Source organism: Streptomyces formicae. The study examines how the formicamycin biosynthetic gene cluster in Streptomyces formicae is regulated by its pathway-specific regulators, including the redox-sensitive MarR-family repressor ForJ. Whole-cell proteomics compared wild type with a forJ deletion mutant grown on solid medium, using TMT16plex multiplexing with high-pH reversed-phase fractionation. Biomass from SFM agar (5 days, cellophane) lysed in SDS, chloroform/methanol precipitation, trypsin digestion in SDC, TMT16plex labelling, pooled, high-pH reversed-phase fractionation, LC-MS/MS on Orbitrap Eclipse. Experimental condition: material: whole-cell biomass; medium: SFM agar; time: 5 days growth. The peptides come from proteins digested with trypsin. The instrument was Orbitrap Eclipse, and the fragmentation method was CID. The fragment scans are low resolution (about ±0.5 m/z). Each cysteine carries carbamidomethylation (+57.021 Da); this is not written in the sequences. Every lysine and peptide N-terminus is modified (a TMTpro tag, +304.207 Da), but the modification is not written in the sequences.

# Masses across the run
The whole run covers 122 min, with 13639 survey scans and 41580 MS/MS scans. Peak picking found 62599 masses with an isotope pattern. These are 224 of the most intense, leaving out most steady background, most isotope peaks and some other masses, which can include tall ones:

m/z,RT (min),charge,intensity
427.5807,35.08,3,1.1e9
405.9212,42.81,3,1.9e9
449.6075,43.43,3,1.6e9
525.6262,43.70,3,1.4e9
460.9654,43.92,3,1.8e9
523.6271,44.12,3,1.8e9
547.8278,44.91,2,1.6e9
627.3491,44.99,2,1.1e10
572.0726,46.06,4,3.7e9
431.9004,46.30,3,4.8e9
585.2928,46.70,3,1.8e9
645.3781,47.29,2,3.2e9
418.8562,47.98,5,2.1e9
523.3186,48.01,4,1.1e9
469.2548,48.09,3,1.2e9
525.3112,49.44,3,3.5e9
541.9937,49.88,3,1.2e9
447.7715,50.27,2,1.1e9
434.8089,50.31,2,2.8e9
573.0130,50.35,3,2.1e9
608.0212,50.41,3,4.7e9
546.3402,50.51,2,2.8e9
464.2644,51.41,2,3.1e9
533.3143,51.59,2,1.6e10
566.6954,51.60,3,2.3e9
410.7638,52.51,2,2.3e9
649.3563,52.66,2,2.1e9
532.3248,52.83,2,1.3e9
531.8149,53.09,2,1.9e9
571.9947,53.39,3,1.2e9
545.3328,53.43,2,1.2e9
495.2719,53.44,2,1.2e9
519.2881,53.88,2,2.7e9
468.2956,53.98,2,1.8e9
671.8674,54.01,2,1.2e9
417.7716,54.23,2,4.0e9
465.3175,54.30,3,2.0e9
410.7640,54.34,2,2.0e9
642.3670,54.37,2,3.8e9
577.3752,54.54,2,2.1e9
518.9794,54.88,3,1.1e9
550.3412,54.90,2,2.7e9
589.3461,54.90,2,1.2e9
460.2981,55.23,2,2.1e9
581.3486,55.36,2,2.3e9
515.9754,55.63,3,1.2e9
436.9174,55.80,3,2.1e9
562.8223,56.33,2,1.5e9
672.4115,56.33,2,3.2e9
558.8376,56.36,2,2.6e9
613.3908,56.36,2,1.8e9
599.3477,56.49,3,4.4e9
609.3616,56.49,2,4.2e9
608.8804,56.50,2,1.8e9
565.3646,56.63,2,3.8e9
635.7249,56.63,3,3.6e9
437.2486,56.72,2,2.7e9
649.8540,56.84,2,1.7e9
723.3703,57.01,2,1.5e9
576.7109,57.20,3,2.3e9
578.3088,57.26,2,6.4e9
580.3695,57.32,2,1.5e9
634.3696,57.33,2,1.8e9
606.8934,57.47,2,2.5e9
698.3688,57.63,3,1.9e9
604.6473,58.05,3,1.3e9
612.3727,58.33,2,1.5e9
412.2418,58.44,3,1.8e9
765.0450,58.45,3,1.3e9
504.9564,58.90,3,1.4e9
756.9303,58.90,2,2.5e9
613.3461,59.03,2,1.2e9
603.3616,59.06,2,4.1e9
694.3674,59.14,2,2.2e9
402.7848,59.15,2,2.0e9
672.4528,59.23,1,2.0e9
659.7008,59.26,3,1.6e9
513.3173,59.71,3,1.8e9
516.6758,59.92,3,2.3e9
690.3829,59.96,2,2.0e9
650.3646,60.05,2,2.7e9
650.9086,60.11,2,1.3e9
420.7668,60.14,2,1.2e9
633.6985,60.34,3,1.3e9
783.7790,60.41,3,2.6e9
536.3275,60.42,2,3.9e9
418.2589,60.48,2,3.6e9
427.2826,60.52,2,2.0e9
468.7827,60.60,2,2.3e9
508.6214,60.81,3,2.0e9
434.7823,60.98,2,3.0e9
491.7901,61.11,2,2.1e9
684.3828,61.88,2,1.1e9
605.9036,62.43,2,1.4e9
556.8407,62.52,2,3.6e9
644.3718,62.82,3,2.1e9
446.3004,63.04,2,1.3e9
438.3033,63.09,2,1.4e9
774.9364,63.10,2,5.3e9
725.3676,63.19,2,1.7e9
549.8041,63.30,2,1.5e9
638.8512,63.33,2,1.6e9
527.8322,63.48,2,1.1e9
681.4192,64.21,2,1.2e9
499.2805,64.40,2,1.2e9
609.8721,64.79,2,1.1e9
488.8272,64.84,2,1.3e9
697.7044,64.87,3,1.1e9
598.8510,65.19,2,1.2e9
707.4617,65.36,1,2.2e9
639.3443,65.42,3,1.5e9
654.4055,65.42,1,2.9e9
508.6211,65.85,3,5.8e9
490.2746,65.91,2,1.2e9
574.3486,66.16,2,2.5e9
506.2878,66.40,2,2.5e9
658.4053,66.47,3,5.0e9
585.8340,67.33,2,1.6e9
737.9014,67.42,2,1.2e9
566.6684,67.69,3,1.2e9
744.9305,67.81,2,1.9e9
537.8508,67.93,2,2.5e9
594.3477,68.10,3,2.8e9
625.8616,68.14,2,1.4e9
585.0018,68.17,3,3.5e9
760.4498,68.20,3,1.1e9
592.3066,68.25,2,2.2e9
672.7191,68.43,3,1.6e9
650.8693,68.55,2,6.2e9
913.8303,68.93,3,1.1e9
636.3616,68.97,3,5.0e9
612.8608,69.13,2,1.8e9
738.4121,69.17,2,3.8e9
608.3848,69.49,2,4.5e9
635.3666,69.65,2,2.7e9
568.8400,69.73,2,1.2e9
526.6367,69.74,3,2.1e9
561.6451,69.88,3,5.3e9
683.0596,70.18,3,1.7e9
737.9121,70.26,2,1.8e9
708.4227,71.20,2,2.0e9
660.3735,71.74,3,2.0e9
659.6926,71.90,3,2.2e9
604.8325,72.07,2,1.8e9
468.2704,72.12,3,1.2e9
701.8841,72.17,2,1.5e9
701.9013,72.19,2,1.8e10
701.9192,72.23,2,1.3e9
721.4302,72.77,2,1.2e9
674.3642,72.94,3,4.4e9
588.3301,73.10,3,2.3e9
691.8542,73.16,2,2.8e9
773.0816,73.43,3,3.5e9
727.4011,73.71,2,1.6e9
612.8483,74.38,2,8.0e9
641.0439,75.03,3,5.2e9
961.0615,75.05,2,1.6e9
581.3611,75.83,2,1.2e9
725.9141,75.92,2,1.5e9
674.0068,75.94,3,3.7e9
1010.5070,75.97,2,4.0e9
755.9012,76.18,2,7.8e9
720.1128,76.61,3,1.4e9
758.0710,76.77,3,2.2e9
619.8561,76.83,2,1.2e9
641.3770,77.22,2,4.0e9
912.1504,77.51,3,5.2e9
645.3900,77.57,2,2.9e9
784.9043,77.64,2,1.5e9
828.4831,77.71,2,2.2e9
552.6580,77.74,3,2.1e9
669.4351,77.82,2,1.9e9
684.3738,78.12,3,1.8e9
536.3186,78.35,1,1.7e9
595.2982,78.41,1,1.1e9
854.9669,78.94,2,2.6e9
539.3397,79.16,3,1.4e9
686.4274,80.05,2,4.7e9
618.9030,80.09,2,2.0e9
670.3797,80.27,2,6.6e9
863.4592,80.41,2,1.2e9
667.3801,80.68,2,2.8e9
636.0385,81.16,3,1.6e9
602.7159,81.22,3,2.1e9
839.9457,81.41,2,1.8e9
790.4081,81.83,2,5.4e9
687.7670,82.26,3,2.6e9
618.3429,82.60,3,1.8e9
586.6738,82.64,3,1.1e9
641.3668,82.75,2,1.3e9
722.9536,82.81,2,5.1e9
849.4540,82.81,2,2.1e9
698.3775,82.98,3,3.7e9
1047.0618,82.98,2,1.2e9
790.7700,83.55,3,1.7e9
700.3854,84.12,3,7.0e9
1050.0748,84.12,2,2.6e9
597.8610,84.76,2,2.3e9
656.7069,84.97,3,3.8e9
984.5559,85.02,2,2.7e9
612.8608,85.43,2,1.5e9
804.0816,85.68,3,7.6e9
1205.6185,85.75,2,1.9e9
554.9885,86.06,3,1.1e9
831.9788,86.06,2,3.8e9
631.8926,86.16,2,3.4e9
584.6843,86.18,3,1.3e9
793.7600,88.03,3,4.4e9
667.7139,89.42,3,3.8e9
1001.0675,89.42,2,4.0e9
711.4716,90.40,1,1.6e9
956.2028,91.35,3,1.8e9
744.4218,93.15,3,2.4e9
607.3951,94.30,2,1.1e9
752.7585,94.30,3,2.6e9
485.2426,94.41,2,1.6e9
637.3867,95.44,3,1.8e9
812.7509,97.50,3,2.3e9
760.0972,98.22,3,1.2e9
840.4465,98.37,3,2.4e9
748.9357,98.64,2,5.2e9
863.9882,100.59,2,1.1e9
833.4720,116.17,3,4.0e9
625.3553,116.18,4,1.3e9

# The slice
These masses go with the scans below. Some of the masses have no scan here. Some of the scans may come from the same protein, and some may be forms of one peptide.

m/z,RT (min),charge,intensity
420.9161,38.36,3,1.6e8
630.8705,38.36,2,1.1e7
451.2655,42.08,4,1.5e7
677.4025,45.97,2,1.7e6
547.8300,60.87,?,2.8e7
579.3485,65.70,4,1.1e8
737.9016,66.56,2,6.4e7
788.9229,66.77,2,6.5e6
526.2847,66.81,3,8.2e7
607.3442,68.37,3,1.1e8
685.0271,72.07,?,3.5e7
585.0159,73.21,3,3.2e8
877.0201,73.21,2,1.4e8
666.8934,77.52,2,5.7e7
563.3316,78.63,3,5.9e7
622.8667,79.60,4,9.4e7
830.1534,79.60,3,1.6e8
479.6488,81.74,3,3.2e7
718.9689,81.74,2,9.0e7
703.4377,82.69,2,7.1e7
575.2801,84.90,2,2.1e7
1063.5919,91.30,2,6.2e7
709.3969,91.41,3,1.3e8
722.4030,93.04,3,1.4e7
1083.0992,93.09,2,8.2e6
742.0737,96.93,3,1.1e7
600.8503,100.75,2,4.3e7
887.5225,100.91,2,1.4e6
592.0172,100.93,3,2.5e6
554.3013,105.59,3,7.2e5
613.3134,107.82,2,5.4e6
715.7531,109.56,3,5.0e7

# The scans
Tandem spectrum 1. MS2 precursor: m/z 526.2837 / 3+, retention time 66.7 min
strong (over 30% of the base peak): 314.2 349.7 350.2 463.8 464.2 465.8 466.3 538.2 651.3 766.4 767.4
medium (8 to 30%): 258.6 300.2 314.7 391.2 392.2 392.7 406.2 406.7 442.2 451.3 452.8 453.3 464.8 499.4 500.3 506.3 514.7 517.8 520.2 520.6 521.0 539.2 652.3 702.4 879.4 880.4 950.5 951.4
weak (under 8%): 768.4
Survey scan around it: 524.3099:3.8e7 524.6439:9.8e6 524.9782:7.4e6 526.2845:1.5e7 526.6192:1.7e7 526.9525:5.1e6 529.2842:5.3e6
Best candidate: HGQALDLFTDR
Reliability: 99%
Source protein: Mycothiol-dependent maleylpyruvate isomerase metal-binding domain-containing protein (KY5_6860, A0A291QJY3)
Identified fragments:
b3++: 314.2
b4++: 349.7
y3: 391.2
b5++: 406.2
b1: 442.2
b6++: 463.8
b2: 499.4
y4: 538.2
y5: 651.3
y6: 766.4
y7: 879.4
y8: 950.5

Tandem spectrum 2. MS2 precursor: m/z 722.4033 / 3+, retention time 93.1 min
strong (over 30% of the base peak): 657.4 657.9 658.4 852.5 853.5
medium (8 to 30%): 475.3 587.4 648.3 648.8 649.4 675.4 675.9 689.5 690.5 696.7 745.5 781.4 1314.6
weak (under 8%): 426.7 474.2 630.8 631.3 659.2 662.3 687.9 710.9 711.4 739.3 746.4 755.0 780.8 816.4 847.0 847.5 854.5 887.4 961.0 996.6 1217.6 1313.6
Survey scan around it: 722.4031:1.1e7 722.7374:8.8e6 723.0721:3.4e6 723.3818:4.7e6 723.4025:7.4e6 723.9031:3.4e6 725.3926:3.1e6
Best candidate: ATVLYPPTMAASAIDLAR
Reliability: 90%
Source protein: Ribose ABC transporter, periplasmic ribose-binding protein RbsB (KY5_6928, A0A291QKB2)
Identified fragments:
y4: 474.2
b6++: 475.3
y5: 587.4
y13-H2O++: 648.3
y13++: 657.4
y6: 658.4
b10++: 675.4
b4: 689.5
b4 isotope: 690.5
b11++: 710.9
y7: 745.5
y7 isotope: 746.4
b13-H2O++ or b13-NH3++: 781.4
y8: 816.4
b5: 852.5
b5 isotope: 853.5
y9: 887.4
y13: 1313.6

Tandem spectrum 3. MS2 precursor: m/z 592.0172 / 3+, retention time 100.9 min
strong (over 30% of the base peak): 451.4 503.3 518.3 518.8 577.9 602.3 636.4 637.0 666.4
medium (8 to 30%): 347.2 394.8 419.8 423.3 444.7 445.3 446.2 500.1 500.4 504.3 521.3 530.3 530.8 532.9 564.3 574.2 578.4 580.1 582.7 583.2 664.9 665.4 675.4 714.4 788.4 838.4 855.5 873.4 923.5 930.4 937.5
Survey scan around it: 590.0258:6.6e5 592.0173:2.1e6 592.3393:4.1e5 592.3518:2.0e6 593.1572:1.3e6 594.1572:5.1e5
Best candidate: DAAILLGTLVGVDGR
Reliability: 99%
Source protein: Amidotransferase-related protein (KY5_7724c, A0A291QMG4)
Identified fragments:
y3: 347.2
y4: 446.2
b6++: 451.4
y5: 503.3
y5 isotope: 504.3
b8-H2O++: 521.3
b8++: 530.3
b9-H2O++: 577.9
y6: 602.3
b10++: 636.4
b11++: 664.9
b4: 675.4
b12++: 714.4
b5: 788.4
y9: 873.4

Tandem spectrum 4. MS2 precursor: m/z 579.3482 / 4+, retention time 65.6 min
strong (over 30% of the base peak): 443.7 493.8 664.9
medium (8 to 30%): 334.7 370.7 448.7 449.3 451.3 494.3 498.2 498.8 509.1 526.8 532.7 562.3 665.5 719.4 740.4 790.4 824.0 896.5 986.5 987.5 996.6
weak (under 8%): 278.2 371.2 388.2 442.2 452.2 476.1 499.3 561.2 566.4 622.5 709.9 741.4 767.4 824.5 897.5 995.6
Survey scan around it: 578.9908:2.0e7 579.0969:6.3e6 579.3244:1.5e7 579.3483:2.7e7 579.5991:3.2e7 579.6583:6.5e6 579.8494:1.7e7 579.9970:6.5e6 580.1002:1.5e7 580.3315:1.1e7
Best candidate: HLLLDKPVATSVEGAR
Reliability: 99%
Source protein: Oxidoreductase (KY5_0336, A0A291Q1J1)
Identified fragments:
b2++: 278.2
b3++: 334.7
b1: 442.2
b5++: 448.7
y10++: 493.8
b8+++: 509.1
b9+++: 532.7
b6++: 664.9
y11++: 709.9
y7: 719.4
y12++: 767.4
y8: 790.4
y13++: 824.0
b5: 896.5
y10: 986.5
y10 isotope: 987.5

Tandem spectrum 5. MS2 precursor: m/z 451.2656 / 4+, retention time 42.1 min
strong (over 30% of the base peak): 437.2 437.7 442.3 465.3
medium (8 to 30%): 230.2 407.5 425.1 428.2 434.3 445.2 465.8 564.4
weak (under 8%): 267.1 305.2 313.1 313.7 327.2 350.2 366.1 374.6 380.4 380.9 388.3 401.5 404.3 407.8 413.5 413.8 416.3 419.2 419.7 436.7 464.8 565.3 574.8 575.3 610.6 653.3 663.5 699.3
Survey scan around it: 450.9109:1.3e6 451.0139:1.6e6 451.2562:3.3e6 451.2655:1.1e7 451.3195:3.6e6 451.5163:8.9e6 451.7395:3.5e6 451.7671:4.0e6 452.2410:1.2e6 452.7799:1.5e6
Best candidate: EHWDGPIVLK
Reliability: 80%
Source protein: Lactate 2-monooxygenase (J4032_33080, A0ABY3WYT3), if the peptide is right
Identified fragments:
b1: 434.3
y5++: 437.7
b5++: 465.3
y2: 564.4
y2 isotope: 565.3
y3: 663.5

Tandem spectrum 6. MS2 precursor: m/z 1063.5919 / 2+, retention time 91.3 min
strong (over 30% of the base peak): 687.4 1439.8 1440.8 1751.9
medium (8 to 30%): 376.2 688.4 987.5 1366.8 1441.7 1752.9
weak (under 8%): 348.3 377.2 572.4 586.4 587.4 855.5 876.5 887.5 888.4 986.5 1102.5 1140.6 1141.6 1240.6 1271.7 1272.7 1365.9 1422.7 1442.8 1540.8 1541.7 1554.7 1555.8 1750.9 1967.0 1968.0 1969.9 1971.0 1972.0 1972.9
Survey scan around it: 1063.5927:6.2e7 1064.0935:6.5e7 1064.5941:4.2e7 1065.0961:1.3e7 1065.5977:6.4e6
Best candidate: APVDPAGLDVSVDALVAGR
Reliability: 90%
Source protein: Dolichol-phosphate mannosyltransferase in lipid-linked oligosaccharide synthesis cluster (KY5_0150c, A0A291Q0Y8)
Identified fragments:
a1: 348.3
b1: 376.2
b1 isotope: 377.2
b3: 572.4
y6: 586.4
b4: 687.4
b4 isotope: 688.4
b6: 855.5
y9: 887.5
y10: 986.5
b9: 1140.6
y13: 1271.7
y15-NH3: 1422.7
y15: 1439.8
b13: 1540.8
y16: 1554.7
y18: 1750.9

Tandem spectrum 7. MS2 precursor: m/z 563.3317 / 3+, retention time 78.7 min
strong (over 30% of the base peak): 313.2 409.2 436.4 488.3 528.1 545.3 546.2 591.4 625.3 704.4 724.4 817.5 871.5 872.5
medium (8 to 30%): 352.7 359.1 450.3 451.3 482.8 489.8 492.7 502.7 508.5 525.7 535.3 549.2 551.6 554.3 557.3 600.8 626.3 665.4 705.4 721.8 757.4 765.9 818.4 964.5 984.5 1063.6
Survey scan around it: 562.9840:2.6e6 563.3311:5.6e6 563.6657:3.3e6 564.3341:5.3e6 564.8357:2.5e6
Best candidate: TANLLFVHELAR
Reliability: 99%
Source protein: SDR family NAD(P)-dependent oxidoreductase (J4032_29495, A0ABY3WQW7)
Identified fragments:
y5++: 313.2
b4++: 352.7
y3: 359.1
y7++: 436.4
b6++: 482.8
y4: 488.3
y8++: 492.7
y9++: 549.2
precursor-H2O+++: 557.3
b3: 591.4
b8++: 600.8
y5: 625.3
y5 isotope: 626.3
b9++: 665.4
b4: 704.4
b4 isotope: 705.4
b10++: 721.8
y6: 724.4
b11++: 757.4
b5: 817.5
b5 isotope: 818.4
y7: 871.5
y7 isotope: 872.5
b6: 964.5
y8: 984.5
b7: 1063.6

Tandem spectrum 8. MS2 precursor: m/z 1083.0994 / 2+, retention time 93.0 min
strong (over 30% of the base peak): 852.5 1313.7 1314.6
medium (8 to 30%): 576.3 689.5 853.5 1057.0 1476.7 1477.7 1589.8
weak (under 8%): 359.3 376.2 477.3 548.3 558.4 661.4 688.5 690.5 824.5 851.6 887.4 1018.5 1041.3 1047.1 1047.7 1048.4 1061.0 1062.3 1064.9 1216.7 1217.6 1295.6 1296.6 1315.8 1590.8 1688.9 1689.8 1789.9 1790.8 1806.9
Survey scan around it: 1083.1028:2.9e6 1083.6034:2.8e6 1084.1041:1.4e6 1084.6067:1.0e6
The same neutral mass as scan 2, in a different charge state and at about the same time. Shared peaks include scan 2's b4, b5, y9 and y13.
Best candidate: ATVLYPPTMAASAIDLAR
Reliability: 99%
Source protein: Ribose ABC transporter, periplasmic ribose-binding protein RbsB (KY5_6928, A0A291QKB2)
Identified fragments:
y3: 359.3
b1: 376.2
b2: 477.3
a3: 548.3
b3-H2O: 558.4
b3: 576.3
a4: 661.4
b4: 689.5
b4 isotope: 690.5
a5: 824.5
b5: 852.5
b5 isotope: 853.5
y9: 887.4
y12: 1216.7
y12 isotope: 1217.6
y13-H2O: 1295.6
y13: 1313.7
y13 isotope: 1314.6
y14: 1476.7
y14 isotope: 1477.7
y15: 1589.8
y15 isotope: 1590.8
y16: 1688.9
y16 isotope: 1689.8
y17: 1789.9
y17 isotope: 1790.8
b15: 1806.9

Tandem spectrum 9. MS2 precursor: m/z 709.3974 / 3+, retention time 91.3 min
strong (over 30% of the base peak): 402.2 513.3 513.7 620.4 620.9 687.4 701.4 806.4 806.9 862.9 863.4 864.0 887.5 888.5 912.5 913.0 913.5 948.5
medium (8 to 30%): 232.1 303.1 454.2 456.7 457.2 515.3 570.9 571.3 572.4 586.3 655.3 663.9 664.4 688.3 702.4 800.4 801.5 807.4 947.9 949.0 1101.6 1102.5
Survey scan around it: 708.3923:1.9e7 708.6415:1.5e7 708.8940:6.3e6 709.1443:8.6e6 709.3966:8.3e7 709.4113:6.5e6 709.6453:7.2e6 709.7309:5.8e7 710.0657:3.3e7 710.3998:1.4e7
Same neutral mass as scan 6, in a different charge state and at about the same time. Recurring here: that scan's b4, y6 and y9.
Best candidate: APVDPAGLDVSVDALVAGR
Reliability: 99%
Source protein: Dolichol-phosphate mannosyltransferase in lipid-linked oligosaccharide synthesis cluster (KY5_0150c, A0A291Q0Y8)
Identified fragments:
y2: 232.1
y3: 303.1
y4: 402.2
b7++: 456.7
y5: 515.3
b9++: 570.9
y6: 586.3
b10++: 620.4
b11-H2O++ or b11-NH3++: 655.3
b11++: 664.4
b4: 687.4
b4 isotope: 688.3
y7: 701.4
y7 isotope: 702.4
y8: 800.4
b14++: 806.9
b15++: 863.4
y9: 887.5
y9 isotope: 888.5
b16++: 913.0
b17++: 948.5
y11: 1101.6

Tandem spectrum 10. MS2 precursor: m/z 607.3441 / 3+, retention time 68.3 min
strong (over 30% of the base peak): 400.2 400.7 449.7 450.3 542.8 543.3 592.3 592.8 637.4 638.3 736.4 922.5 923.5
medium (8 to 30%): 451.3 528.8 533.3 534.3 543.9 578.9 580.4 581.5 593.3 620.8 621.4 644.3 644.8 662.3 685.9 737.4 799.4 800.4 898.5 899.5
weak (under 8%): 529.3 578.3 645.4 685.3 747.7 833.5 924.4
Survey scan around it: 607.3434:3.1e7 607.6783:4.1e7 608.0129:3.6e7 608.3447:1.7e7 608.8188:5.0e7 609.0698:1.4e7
Best candidate: LDEHVWVGEK
Reliability: 99%
Source protein: Deferrochelatase (KY5_2274, A0A291Q6R2)
Identified fragments:
b4++: 400.2
b5++: 449.7
y1: 451.3
b2: 533.3
b2 isotope: 534.3
b6++: 542.8
y2: 580.4
b7++: 592.8
b8++: 620.8
y3: 637.4
y3 isotope: 638.3
y8++: 644.8
b3: 662.3
b9++: 685.3
y4: 736.4
y4 isotope: 737.4
b4: 799.4
b5: 898.5
y5: 922.5

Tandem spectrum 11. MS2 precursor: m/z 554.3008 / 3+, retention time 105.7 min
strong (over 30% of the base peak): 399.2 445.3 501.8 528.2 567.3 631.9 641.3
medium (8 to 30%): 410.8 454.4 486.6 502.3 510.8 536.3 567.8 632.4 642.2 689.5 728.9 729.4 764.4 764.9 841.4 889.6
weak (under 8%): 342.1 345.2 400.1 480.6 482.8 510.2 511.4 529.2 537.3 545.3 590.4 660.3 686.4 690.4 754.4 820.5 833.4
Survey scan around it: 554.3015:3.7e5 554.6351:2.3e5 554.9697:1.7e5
Best candidate: LTAVMSLLEGHAD
Reliability: 99%
Source protein: Zinc-dependent metalloprotease (J4032_02545, A0ABY3WDA3)
Identified fragments:
y3: 342.1
y4: 399.2
y4 isotope: 400.1
b5++: 410.8
b6-H2O++: 445.3
b6++: 454.4
y9++: 486.6
b7-H2O++: 501.8
y5-H2O: 510.2
b7++: 510.8
y5: 528.2
y5 isotope: 529.2
y10++: 536.3
b8++: 567.3
b3: 590.4
b9++: 631.9
y6: 641.3
y6 isotope: 642.2
b10++: 660.3
b4: 689.5
b4 isotope: 690.4
b11++: 728.9
y7: 754.4
b12++: 764.9
b5: 820.5
y8: 841.4

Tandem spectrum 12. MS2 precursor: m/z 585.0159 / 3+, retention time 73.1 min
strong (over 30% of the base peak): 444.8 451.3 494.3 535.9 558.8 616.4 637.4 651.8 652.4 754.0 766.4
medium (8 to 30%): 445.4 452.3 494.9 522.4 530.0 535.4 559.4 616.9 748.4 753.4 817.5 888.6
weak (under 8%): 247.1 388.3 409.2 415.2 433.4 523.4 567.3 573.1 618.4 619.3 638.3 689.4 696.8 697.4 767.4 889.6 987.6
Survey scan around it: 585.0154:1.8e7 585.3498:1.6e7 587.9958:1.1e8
Best candidate: TIVAQAVEDAK
Reliability: 99%
Source protein: Transamidase GatB domain protein (KY5_4329, A0A291QCX2)
Identified fragments:
b5++: 409.2
b6++: 444.8
y1: 451.3
y1 isotope: 452.3
b7++: 494.3
y2: 522.4
y2 isotope: 523.4
b8++: 558.8
b9++: 616.4
y3: 637.4
y3 isotope: 638.3
b10++: 651.8
b4: 689.4
y4-H2O: 748.4
y4: 766.4
y4 isotope: 767.4
b5: 817.5
b6: 888.6
b6 isotope: 889.6
b7: 987.6

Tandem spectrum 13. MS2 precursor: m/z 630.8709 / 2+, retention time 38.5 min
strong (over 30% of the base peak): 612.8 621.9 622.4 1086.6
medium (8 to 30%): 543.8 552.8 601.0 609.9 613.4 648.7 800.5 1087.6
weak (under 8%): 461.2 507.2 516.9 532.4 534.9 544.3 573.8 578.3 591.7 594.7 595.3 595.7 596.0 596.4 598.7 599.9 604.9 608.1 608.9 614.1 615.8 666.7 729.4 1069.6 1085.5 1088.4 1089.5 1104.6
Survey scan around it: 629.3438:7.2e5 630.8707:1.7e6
Best candidate: RAPLSAADR
Reliability: 70%
Runners-up: RAPSEAAVR [5%]
Source protein: Dolichol-phosphate mannosyltransferase in lipid-linked oligosaccharide synthesis cluster (KY5_0150c, A0A291Q0Y8), if the peptide is right
Identified fragments (first sequence):
b1: 461.2
b2: 532.4
b8++: 543.8
precursor-H2O++: 621.9
y7: 729.4
y8: 800.5
b8-NH3: 1069.6
b8: 1086.6
b8 isotope: 1087.6

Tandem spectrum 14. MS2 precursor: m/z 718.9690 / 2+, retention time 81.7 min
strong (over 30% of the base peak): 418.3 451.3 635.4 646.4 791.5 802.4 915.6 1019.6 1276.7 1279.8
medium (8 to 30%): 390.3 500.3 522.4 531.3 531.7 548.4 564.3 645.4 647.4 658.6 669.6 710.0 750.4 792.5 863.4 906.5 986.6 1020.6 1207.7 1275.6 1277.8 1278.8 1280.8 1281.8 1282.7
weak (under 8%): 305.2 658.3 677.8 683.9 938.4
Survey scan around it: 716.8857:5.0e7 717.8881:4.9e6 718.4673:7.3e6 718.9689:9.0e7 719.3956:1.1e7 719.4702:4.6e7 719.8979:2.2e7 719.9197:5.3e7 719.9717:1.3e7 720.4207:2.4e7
Best candidate: IIDGVLAK
Reliability: 99%
Source protein: chitinase (KY5_1006, A0A291Q3I1)
Identified fragments:
a1: 390.3
b1: 418.3
y1: 451.3
y2: 522.4
b2: 531.3
y3: 635.4
b3: 646.4
b3 isotope: 647.4
precursor-H2O++: 710.0
y5: 791.5
y5 isotope: 792.5
b5: 802.4
y6: 906.5
b6: 915.6
b7: 986.6
y7: 1019.6
y7 isotope: 1020.6

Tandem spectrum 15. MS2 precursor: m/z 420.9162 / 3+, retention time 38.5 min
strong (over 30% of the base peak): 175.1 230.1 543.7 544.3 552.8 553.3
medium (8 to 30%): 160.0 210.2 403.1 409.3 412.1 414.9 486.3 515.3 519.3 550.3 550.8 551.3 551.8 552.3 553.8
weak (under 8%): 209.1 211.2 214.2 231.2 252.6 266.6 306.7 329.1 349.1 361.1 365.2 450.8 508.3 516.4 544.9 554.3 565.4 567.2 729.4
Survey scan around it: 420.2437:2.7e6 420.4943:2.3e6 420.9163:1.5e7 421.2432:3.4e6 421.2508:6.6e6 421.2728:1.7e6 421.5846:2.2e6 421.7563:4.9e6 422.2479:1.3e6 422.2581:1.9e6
Best candidate: RAPLSAADR
Reliability: 99%
Source protein: Dolichol-phosphate mannosyltransferase in lipid-linked oligosaccharide synthesis cluster (KY5_0150c, A0A291Q0Y8)
Identified fragments:
y1: 175.1
y3: 361.1
y7++: 365.2
b6++: 450.8
b7++: 486.3
b2-NH3: 515.3
b2-NH3 isotope: 516.4
y5: 519.3
b8++: 543.7
y7: 729.4

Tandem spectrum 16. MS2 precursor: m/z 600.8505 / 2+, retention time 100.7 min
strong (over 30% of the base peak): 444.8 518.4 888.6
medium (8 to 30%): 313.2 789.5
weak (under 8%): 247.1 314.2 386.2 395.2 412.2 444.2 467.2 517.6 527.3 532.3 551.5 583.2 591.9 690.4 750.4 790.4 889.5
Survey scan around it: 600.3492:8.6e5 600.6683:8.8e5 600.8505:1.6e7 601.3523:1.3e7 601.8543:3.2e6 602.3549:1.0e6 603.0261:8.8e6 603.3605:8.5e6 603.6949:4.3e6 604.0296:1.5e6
Best candidate: AGVASVVFF
Reliability: 99%
Source protein: Oxidoreductase (KY5_0336, A0A291Q1J1)
Identified fragments:
y2: 313.2
y3-NH3: 395.2
y3: 412.2
b3: 532.3
precursor-H2O++: 591.9
b5: 690.4
y7-H2O: 750.4
b6: 789.5
b6 isotope: 790.4
b7: 888.6
b7 isotope: 889.5

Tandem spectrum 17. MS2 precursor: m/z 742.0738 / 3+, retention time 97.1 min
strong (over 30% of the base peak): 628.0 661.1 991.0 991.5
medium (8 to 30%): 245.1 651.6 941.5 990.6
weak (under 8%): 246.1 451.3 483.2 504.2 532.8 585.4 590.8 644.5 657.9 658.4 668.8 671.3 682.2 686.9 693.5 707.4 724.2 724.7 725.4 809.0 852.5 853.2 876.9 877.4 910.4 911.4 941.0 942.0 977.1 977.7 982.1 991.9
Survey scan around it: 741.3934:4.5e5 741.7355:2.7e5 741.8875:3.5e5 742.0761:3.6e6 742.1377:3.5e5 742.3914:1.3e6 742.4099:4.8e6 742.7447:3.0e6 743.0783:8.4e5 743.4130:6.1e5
Best candidate: TFVAEIVLHGPFHQVPE
Reliability: 85%
Source protein: Dolichol-phosphate mannosyltransferase in lipid-linked oligosaccharide synthesis cluster (KY5_0150c, A0A291Q0Y8)
Identified fragments:
y2: 245.1
b14+++: 628.0
b9++: 657.9
b15+++: 661.1
b5: 852.5
y8: 910.4
b14++: 941.5
b15++: 991.0

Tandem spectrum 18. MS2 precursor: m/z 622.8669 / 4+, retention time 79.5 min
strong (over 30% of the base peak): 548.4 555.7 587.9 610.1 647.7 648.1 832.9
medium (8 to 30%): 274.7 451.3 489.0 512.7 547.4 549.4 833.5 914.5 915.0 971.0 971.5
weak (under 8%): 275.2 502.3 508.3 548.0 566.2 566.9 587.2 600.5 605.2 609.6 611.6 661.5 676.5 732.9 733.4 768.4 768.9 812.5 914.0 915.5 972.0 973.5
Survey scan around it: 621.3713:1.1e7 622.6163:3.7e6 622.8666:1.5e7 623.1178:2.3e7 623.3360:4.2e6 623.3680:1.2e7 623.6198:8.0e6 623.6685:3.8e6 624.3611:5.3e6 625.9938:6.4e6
Best candidate: EKAEGEVLAEYLPK
Reliability: 99%
Source protein: Transamidase GatB domain protein (KY5_4329, A0A291QCX2)
Identified fragments:
y2++: 274.7
y1: 451.3
y2: 548.4
y2 isotope: 549.4
y3: 661.5
b7++: 676.5
b8++: 732.9
b10++: 832.9
b11++: 914.5
b12++: 971.0

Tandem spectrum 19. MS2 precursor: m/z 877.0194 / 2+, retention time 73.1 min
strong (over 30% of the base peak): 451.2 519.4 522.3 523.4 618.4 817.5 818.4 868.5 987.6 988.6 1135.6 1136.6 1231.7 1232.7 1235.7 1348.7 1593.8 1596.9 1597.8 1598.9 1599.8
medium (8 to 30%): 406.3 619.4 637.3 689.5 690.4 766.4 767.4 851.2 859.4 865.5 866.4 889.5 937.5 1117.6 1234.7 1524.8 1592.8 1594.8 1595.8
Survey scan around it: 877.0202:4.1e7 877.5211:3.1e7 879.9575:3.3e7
Same neutral mass as scan 12, at another charge and at about the same time. Recurring here: scan 12's b4, b5, b7, y1, y2, y3 and y4.
Best candidate: TIVAQAVEDAK
Reliability: 99%
Source protein: Transamidase GatB domain protein (KY5_4329, A0A291QCX2)
Identified fragments:
b1: 406.3
y1: 451.2
b2: 519.4
y2: 522.3
y2 isotope: 523.4
b3: 618.4
y3: 637.3
b4: 689.5
y4: 766.4
b5: 817.5
y5: 865.5
b7: 987.6
y8-H2O: 1117.6
y8: 1135.6
b9: 1231.7
y9: 1234.7

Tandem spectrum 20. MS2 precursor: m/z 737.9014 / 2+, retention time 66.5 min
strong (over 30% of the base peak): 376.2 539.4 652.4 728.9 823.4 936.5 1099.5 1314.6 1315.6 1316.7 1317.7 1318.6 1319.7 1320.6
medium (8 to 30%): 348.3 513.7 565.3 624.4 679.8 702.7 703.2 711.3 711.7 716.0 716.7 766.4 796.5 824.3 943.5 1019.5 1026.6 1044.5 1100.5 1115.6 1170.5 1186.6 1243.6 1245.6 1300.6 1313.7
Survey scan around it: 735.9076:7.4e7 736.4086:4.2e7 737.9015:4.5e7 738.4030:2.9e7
Best candidate: AYIGSFTAAGGR
Reliability: 99%
Source protein: Putative secreted protein (KY5_0970c, A0A291Q3A0)
Identified fragments:
a1: 348.3
b1: 376.2
b2: 539.4
a3: 624.4
b3: 652.4
precursor-H2O++: 728.9
y8: 766.4
b5: 796.5
y9: 823.4
y9 isotope: 824.3
y10: 936.5
b6: 943.5
b7-H2O: 1026.6
b7: 1044.5
y11: 1099.5
y11 isotope: 1100.5
b8: 1115.6
b9: 1186.6
b10: 1243.6
b11: 1300.6

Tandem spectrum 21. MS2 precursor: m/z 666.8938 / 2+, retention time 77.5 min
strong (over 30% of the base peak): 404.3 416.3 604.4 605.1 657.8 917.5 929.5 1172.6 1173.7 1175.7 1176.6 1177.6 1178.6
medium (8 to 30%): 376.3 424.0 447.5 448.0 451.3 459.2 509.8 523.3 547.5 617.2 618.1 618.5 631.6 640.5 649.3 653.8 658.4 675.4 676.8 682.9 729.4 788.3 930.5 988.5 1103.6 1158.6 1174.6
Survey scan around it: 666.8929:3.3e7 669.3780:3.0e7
Best candidate: VAEAIEAVAR
Reliability: 99%
Source protein: Glycine betaine ABC transport system, ATP-binding protein OpuAA (KY5_4922, A0A291QDQ2)
Identified fragments:
a1: 376.3
b1: 404.3
y4: 416.3
b3: 604.4
precursor-H2O++: 657.8
y6: 658.4
b4: 675.4
y7: 729.4
b6: 917.5
y9: 929.5
y9 isotope: 930.5
b7: 988.5
b9: 1158.6

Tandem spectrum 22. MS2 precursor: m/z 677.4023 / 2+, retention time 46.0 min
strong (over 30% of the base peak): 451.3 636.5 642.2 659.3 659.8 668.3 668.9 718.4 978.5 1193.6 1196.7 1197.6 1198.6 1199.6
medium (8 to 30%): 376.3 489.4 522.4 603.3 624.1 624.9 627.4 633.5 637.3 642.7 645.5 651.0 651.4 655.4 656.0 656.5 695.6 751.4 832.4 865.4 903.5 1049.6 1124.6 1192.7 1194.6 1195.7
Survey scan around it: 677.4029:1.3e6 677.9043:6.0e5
Best candidate: AINDNAK
Reliability: 99%
Source protein: Ribose ABC transporter, periplasmic ribose-binding protein RbsB (KY5_6928, A0A291QKB2)
Identified fragments:
b1: 376.3
y1: 451.3
b2: 489.4
y2: 522.4
b3: 603.3
y3: 636.5
y3 isotope: 637.3
precursor-H2O++: 668.9
b4: 718.4
y4: 751.4
b5: 832.4
y5: 865.4
b6: 903.5
y6: 978.5

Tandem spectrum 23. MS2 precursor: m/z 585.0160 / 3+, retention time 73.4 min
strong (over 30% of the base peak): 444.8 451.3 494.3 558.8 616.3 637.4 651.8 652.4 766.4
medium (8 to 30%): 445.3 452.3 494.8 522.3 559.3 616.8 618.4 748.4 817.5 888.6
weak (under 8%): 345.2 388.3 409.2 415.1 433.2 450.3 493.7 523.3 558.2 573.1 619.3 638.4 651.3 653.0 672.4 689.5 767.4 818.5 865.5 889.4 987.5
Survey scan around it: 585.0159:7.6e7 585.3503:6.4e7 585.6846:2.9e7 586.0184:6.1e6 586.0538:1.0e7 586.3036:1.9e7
The same precursor as scan 12 and at about the same time. Recurring here: that scan's b7++, b8++, b9++, b10++, y1, y2, y3 and y4.
Best candidate: TIVAQAVEDAK
Reliability: 99%
Source protein: Transamidase GatB domain protein (KY5_4329, A0A291QCX2)
Identified fragments:
b5++: 409.2
b6++: 444.8
y1: 451.3
y1 isotope: 452.3
b7++: 494.3
y2: 522.3
y2 isotope: 523.3
b8++: 558.8
b9++: 616.3
b3: 618.4
y3: 637.4
y3 isotope: 638.4
b10++: 651.8
b4: 689.5
y4-H2O: 748.4
y4: 766.4
y4 isotope: 767.4
b5: 817.5
b5 isotope: 818.5
y5: 865.5
b6: 888.6
b6 isotope: 889.4
b7: 987.5

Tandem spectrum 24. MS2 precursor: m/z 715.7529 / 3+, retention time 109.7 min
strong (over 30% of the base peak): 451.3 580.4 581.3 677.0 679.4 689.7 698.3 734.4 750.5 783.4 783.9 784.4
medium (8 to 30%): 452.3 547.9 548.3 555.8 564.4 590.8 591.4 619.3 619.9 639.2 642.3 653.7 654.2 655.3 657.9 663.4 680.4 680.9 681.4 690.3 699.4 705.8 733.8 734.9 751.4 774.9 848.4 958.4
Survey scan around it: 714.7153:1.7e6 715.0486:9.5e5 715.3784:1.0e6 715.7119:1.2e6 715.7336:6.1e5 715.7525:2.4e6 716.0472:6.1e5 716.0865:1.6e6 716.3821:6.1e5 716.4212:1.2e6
Best candidate: unknown

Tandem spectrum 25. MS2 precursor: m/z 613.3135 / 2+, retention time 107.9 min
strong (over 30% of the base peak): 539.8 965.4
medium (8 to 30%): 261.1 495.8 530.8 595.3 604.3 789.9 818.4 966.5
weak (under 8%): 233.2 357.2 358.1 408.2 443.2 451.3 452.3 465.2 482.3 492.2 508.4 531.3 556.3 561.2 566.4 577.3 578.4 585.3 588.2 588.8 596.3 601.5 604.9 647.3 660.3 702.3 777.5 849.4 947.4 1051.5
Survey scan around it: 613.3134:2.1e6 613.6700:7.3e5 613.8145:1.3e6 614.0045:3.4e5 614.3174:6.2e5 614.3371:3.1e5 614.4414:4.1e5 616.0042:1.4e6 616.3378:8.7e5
Best candidate: no peptide assigned

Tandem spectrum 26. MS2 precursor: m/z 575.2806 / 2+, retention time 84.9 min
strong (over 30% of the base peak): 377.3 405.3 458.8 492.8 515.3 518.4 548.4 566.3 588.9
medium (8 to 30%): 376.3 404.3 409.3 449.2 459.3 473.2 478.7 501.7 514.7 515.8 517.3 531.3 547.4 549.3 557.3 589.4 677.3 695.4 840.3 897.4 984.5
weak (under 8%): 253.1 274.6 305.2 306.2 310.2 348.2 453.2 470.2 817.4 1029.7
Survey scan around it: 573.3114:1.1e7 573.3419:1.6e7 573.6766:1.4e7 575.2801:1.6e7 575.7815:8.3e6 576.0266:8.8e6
Best candidate: ADWYGSF
Reliability: 99%
Source protein: Oxidoreductase (KY5_0336, A0A291Q1J1)
Identified fragments:
y2: 253.1
y3: 310.2
a1: 348.2
b1: 376.3
y4 or b2-H2O: 473.2
precursor-H2O++: 566.3
b3: 677.3
b4: 840.3
b5: 897.4
b6: 984.5

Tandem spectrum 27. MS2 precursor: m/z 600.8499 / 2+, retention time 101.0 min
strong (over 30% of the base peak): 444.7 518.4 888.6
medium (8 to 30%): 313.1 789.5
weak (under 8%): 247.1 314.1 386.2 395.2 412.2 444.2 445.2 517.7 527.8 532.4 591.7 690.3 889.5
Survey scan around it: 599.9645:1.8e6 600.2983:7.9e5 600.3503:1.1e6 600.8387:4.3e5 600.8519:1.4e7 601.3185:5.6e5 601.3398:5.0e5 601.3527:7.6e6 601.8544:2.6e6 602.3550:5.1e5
Same precursor as scan 16 and at about the same time. Recurring here: that scan's b3, b5, b6, b7, y2 and y3.
Best candidate: AGVASVVFF
Reliability: 99%
Source protein: Oxidoreductase (KY5_0336, A0A291Q1J1)
Identified fragments:
y2: 313.1
y3-NH3: 395.2
y3: 412.2
b3: 532.4
precursor-H2O++: 591.7
b5: 690.3
b6: 789.5
b7: 888.6
b7 isotope: 889.5

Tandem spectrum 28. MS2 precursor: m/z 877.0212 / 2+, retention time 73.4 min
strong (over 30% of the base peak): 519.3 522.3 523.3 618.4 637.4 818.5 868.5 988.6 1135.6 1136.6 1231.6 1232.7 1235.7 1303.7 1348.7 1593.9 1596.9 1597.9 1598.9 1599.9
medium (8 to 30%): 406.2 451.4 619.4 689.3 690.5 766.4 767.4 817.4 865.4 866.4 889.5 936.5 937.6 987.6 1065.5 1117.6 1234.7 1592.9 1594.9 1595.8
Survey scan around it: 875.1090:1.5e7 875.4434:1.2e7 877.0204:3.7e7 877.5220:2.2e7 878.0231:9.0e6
The same neutral mass as scan 23, at another charge and at about the same time. The peaks in common include scan 23's b4, b5, b7, y1, y2, y3, y4 and y5.
Best candidate: TIVAQAVEDAK
Reliability: 99%
Source protein: Transamidase GatB domain protein (KY5_4329, A0A291QCX2)
Identified fragments:
b1: 406.2
y1: 451.4
b2: 519.3
y2: 522.3
b3: 618.4
y3: 637.4
b4: 689.3
y4: 766.4
b5: 817.4
y5: 865.4
precursor-H2O++: 868.5
y6: 936.5
b7: 987.6
y8-H2O: 1117.6
y8: 1135.6
b9: 1231.6
y9: 1234.7

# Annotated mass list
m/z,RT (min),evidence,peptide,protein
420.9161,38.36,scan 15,RAPLSAADR,Dolichol-phosphate mannosyltransferase in lipid-linked oligosaccharide synthesis cluster (A0A291Q0Y8)
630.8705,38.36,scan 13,RAPLSAADR (uncertain),"Dolichol-phosphate mannosyltransferase in lipid-linked oligosaccharide synthesis cluster (A0A291Q0Y8), if the peptide is right"
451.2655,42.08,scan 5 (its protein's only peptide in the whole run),EHWDGPIVLK (uncertain),"Lactate 2-monooxygenase (A0ABY3WYT3), if the peptide is right (rests on one peptide)"
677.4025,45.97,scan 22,AINDNAK,"Ribose ABC transporter, periplasmic ribose-binding protein RbsB (A0A291QKB2)"
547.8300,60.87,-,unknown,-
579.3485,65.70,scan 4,HLLLDKPVATSVEGAR,Oxidoreductase (A0A291Q1J1)
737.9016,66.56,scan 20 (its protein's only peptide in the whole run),AYIGSFTAAGGR,Putative secreted protein (A0A291Q3A0) (rests on one peptide)
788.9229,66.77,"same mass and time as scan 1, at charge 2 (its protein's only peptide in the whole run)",HGQALDLFTDR,Mycothiol-dependent maleylpyruvate isomerase metal-binding domain-containing protein (A0A291QJY3) (rests on one peptide)
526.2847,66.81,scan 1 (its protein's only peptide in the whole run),HGQALDLFTDR,Mycothiol-dependent maleylpyruvate isomerase metal-binding domain-containing protein (A0A291QJY3) (rests on one peptide)
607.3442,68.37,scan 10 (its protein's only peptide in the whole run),LDEHVWVGEK,Deferrochelatase (A0A291Q6R2) (rests on one peptide)
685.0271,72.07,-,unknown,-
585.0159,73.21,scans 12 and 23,TIVAQAVEDAK,Transamidase GatB domain protein (A0A291QCX2)
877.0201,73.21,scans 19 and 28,TIVAQAVEDAK,Transamidase GatB domain protein (A0A291QCX2)
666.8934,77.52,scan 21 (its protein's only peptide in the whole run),VAEAIEAVAR,"Glycine betaine ABC transport system, ATP-binding protein OpuAA (A0A291QDQ2) (rests on one peptide)"
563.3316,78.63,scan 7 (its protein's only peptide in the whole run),TANLLFVHELAR,SDR family NAD(P)-dependent oxidoreductase (A0ABY3WQW7) (rests on one peptide)
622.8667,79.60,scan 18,EKAEGEVLAEYLPK,Transamidase GatB domain protein (A0A291QCX2)
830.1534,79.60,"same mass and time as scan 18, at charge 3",EKAEGEVLAEYLPK,Transamidase GatB domain protein (A0A291QCX2)
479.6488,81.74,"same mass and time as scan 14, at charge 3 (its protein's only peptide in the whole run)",IIDGVLAK,chitinase (A0A291Q3I1) (rests on one peptide)
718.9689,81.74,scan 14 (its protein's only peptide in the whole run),IIDGVLAK,chitinase (A0A291Q3I1) (rests on one peptide)
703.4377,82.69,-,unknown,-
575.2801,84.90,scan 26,ADWYGSF,Oxidoreductase (A0A291Q1J1)
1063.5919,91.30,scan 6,APVDPAGLDVSVDALVAGR,Dolichol-phosphate mannosyltransferase in lipid-linked oligosaccharide synthesis cluster (A0A291Q0Y8)
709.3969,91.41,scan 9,APVDPAGLDVSVDALVAGR,Dolichol-phosphate mannosyltransferase in lipid-linked oligosaccharide synthesis cluster (A0A291Q0Y8)
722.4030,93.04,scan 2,ATVLYPPTMAASAIDLAR,"Ribose ABC transporter, periplasmic ribose-binding protein RbsB (A0A291QKB2)"
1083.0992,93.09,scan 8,ATVLYPPTMAASAIDLAR,"Ribose ABC transporter, periplasmic ribose-binding protein RbsB (A0A291QKB2)"
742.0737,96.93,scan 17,TFVAEIVLHGPFHQVPE,Dolichol-phosphate mannosyltransferase in lipid-linked oligosaccharide synthesis cluster (A0A291Q0Y8)
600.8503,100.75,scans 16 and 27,AGVASVVFF,Oxidoreductase (A0A291Q1J1)
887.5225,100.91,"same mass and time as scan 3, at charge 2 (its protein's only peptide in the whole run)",DAAILLGTLVGVDGR,Amidotransferase-related protein (A0A291QMG4) (rests on one peptide)
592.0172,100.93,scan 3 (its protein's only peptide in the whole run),DAAILLGTLVGVDGR,Amidotransferase-related protein (A0A291QMG4) (rests on one peptide)
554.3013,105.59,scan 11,LTAVMSLLEGHAD,Zinc-dependent metalloprotease (A0ABY3WDA3)
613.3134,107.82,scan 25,unknown,-
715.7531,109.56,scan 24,unknown,-

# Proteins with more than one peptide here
- Scans 2, 8 and 22: 2 peptides of Ribose ABC transporter, periplasmic ribose-binding protein RbsB (KY5_6928, A0A291QKB2). These scans cover residues 68-74 and 288-305 of its 346 residues.
- Scans 4, 16, 26 and 27: 3 peptides of Oxidoreductase (KY5_0336, A0A291Q1J1). These scans cover residues 89-104, 113-121 and 147-153 of its 296 residues.
- Scans 6, 9, 15 and 17: 3 peptides of Dolichol-phosphate mannosyltransferase in lipid-linked oligosaccharide synthesis cluster (KY5_0150c, A0A291Q0Y8). These scans cover residues 187-203, 257-265 and 292-310 of its 315 residues. Scan 13 may belong here too.
- Scans 12, 18, 19, 23 and 28: 2 peptides of Transamidase GatB domain protein (KY5_4329, A0A291QCX2). These scans cover residues 82-95 and 104-114 of its 154 residues.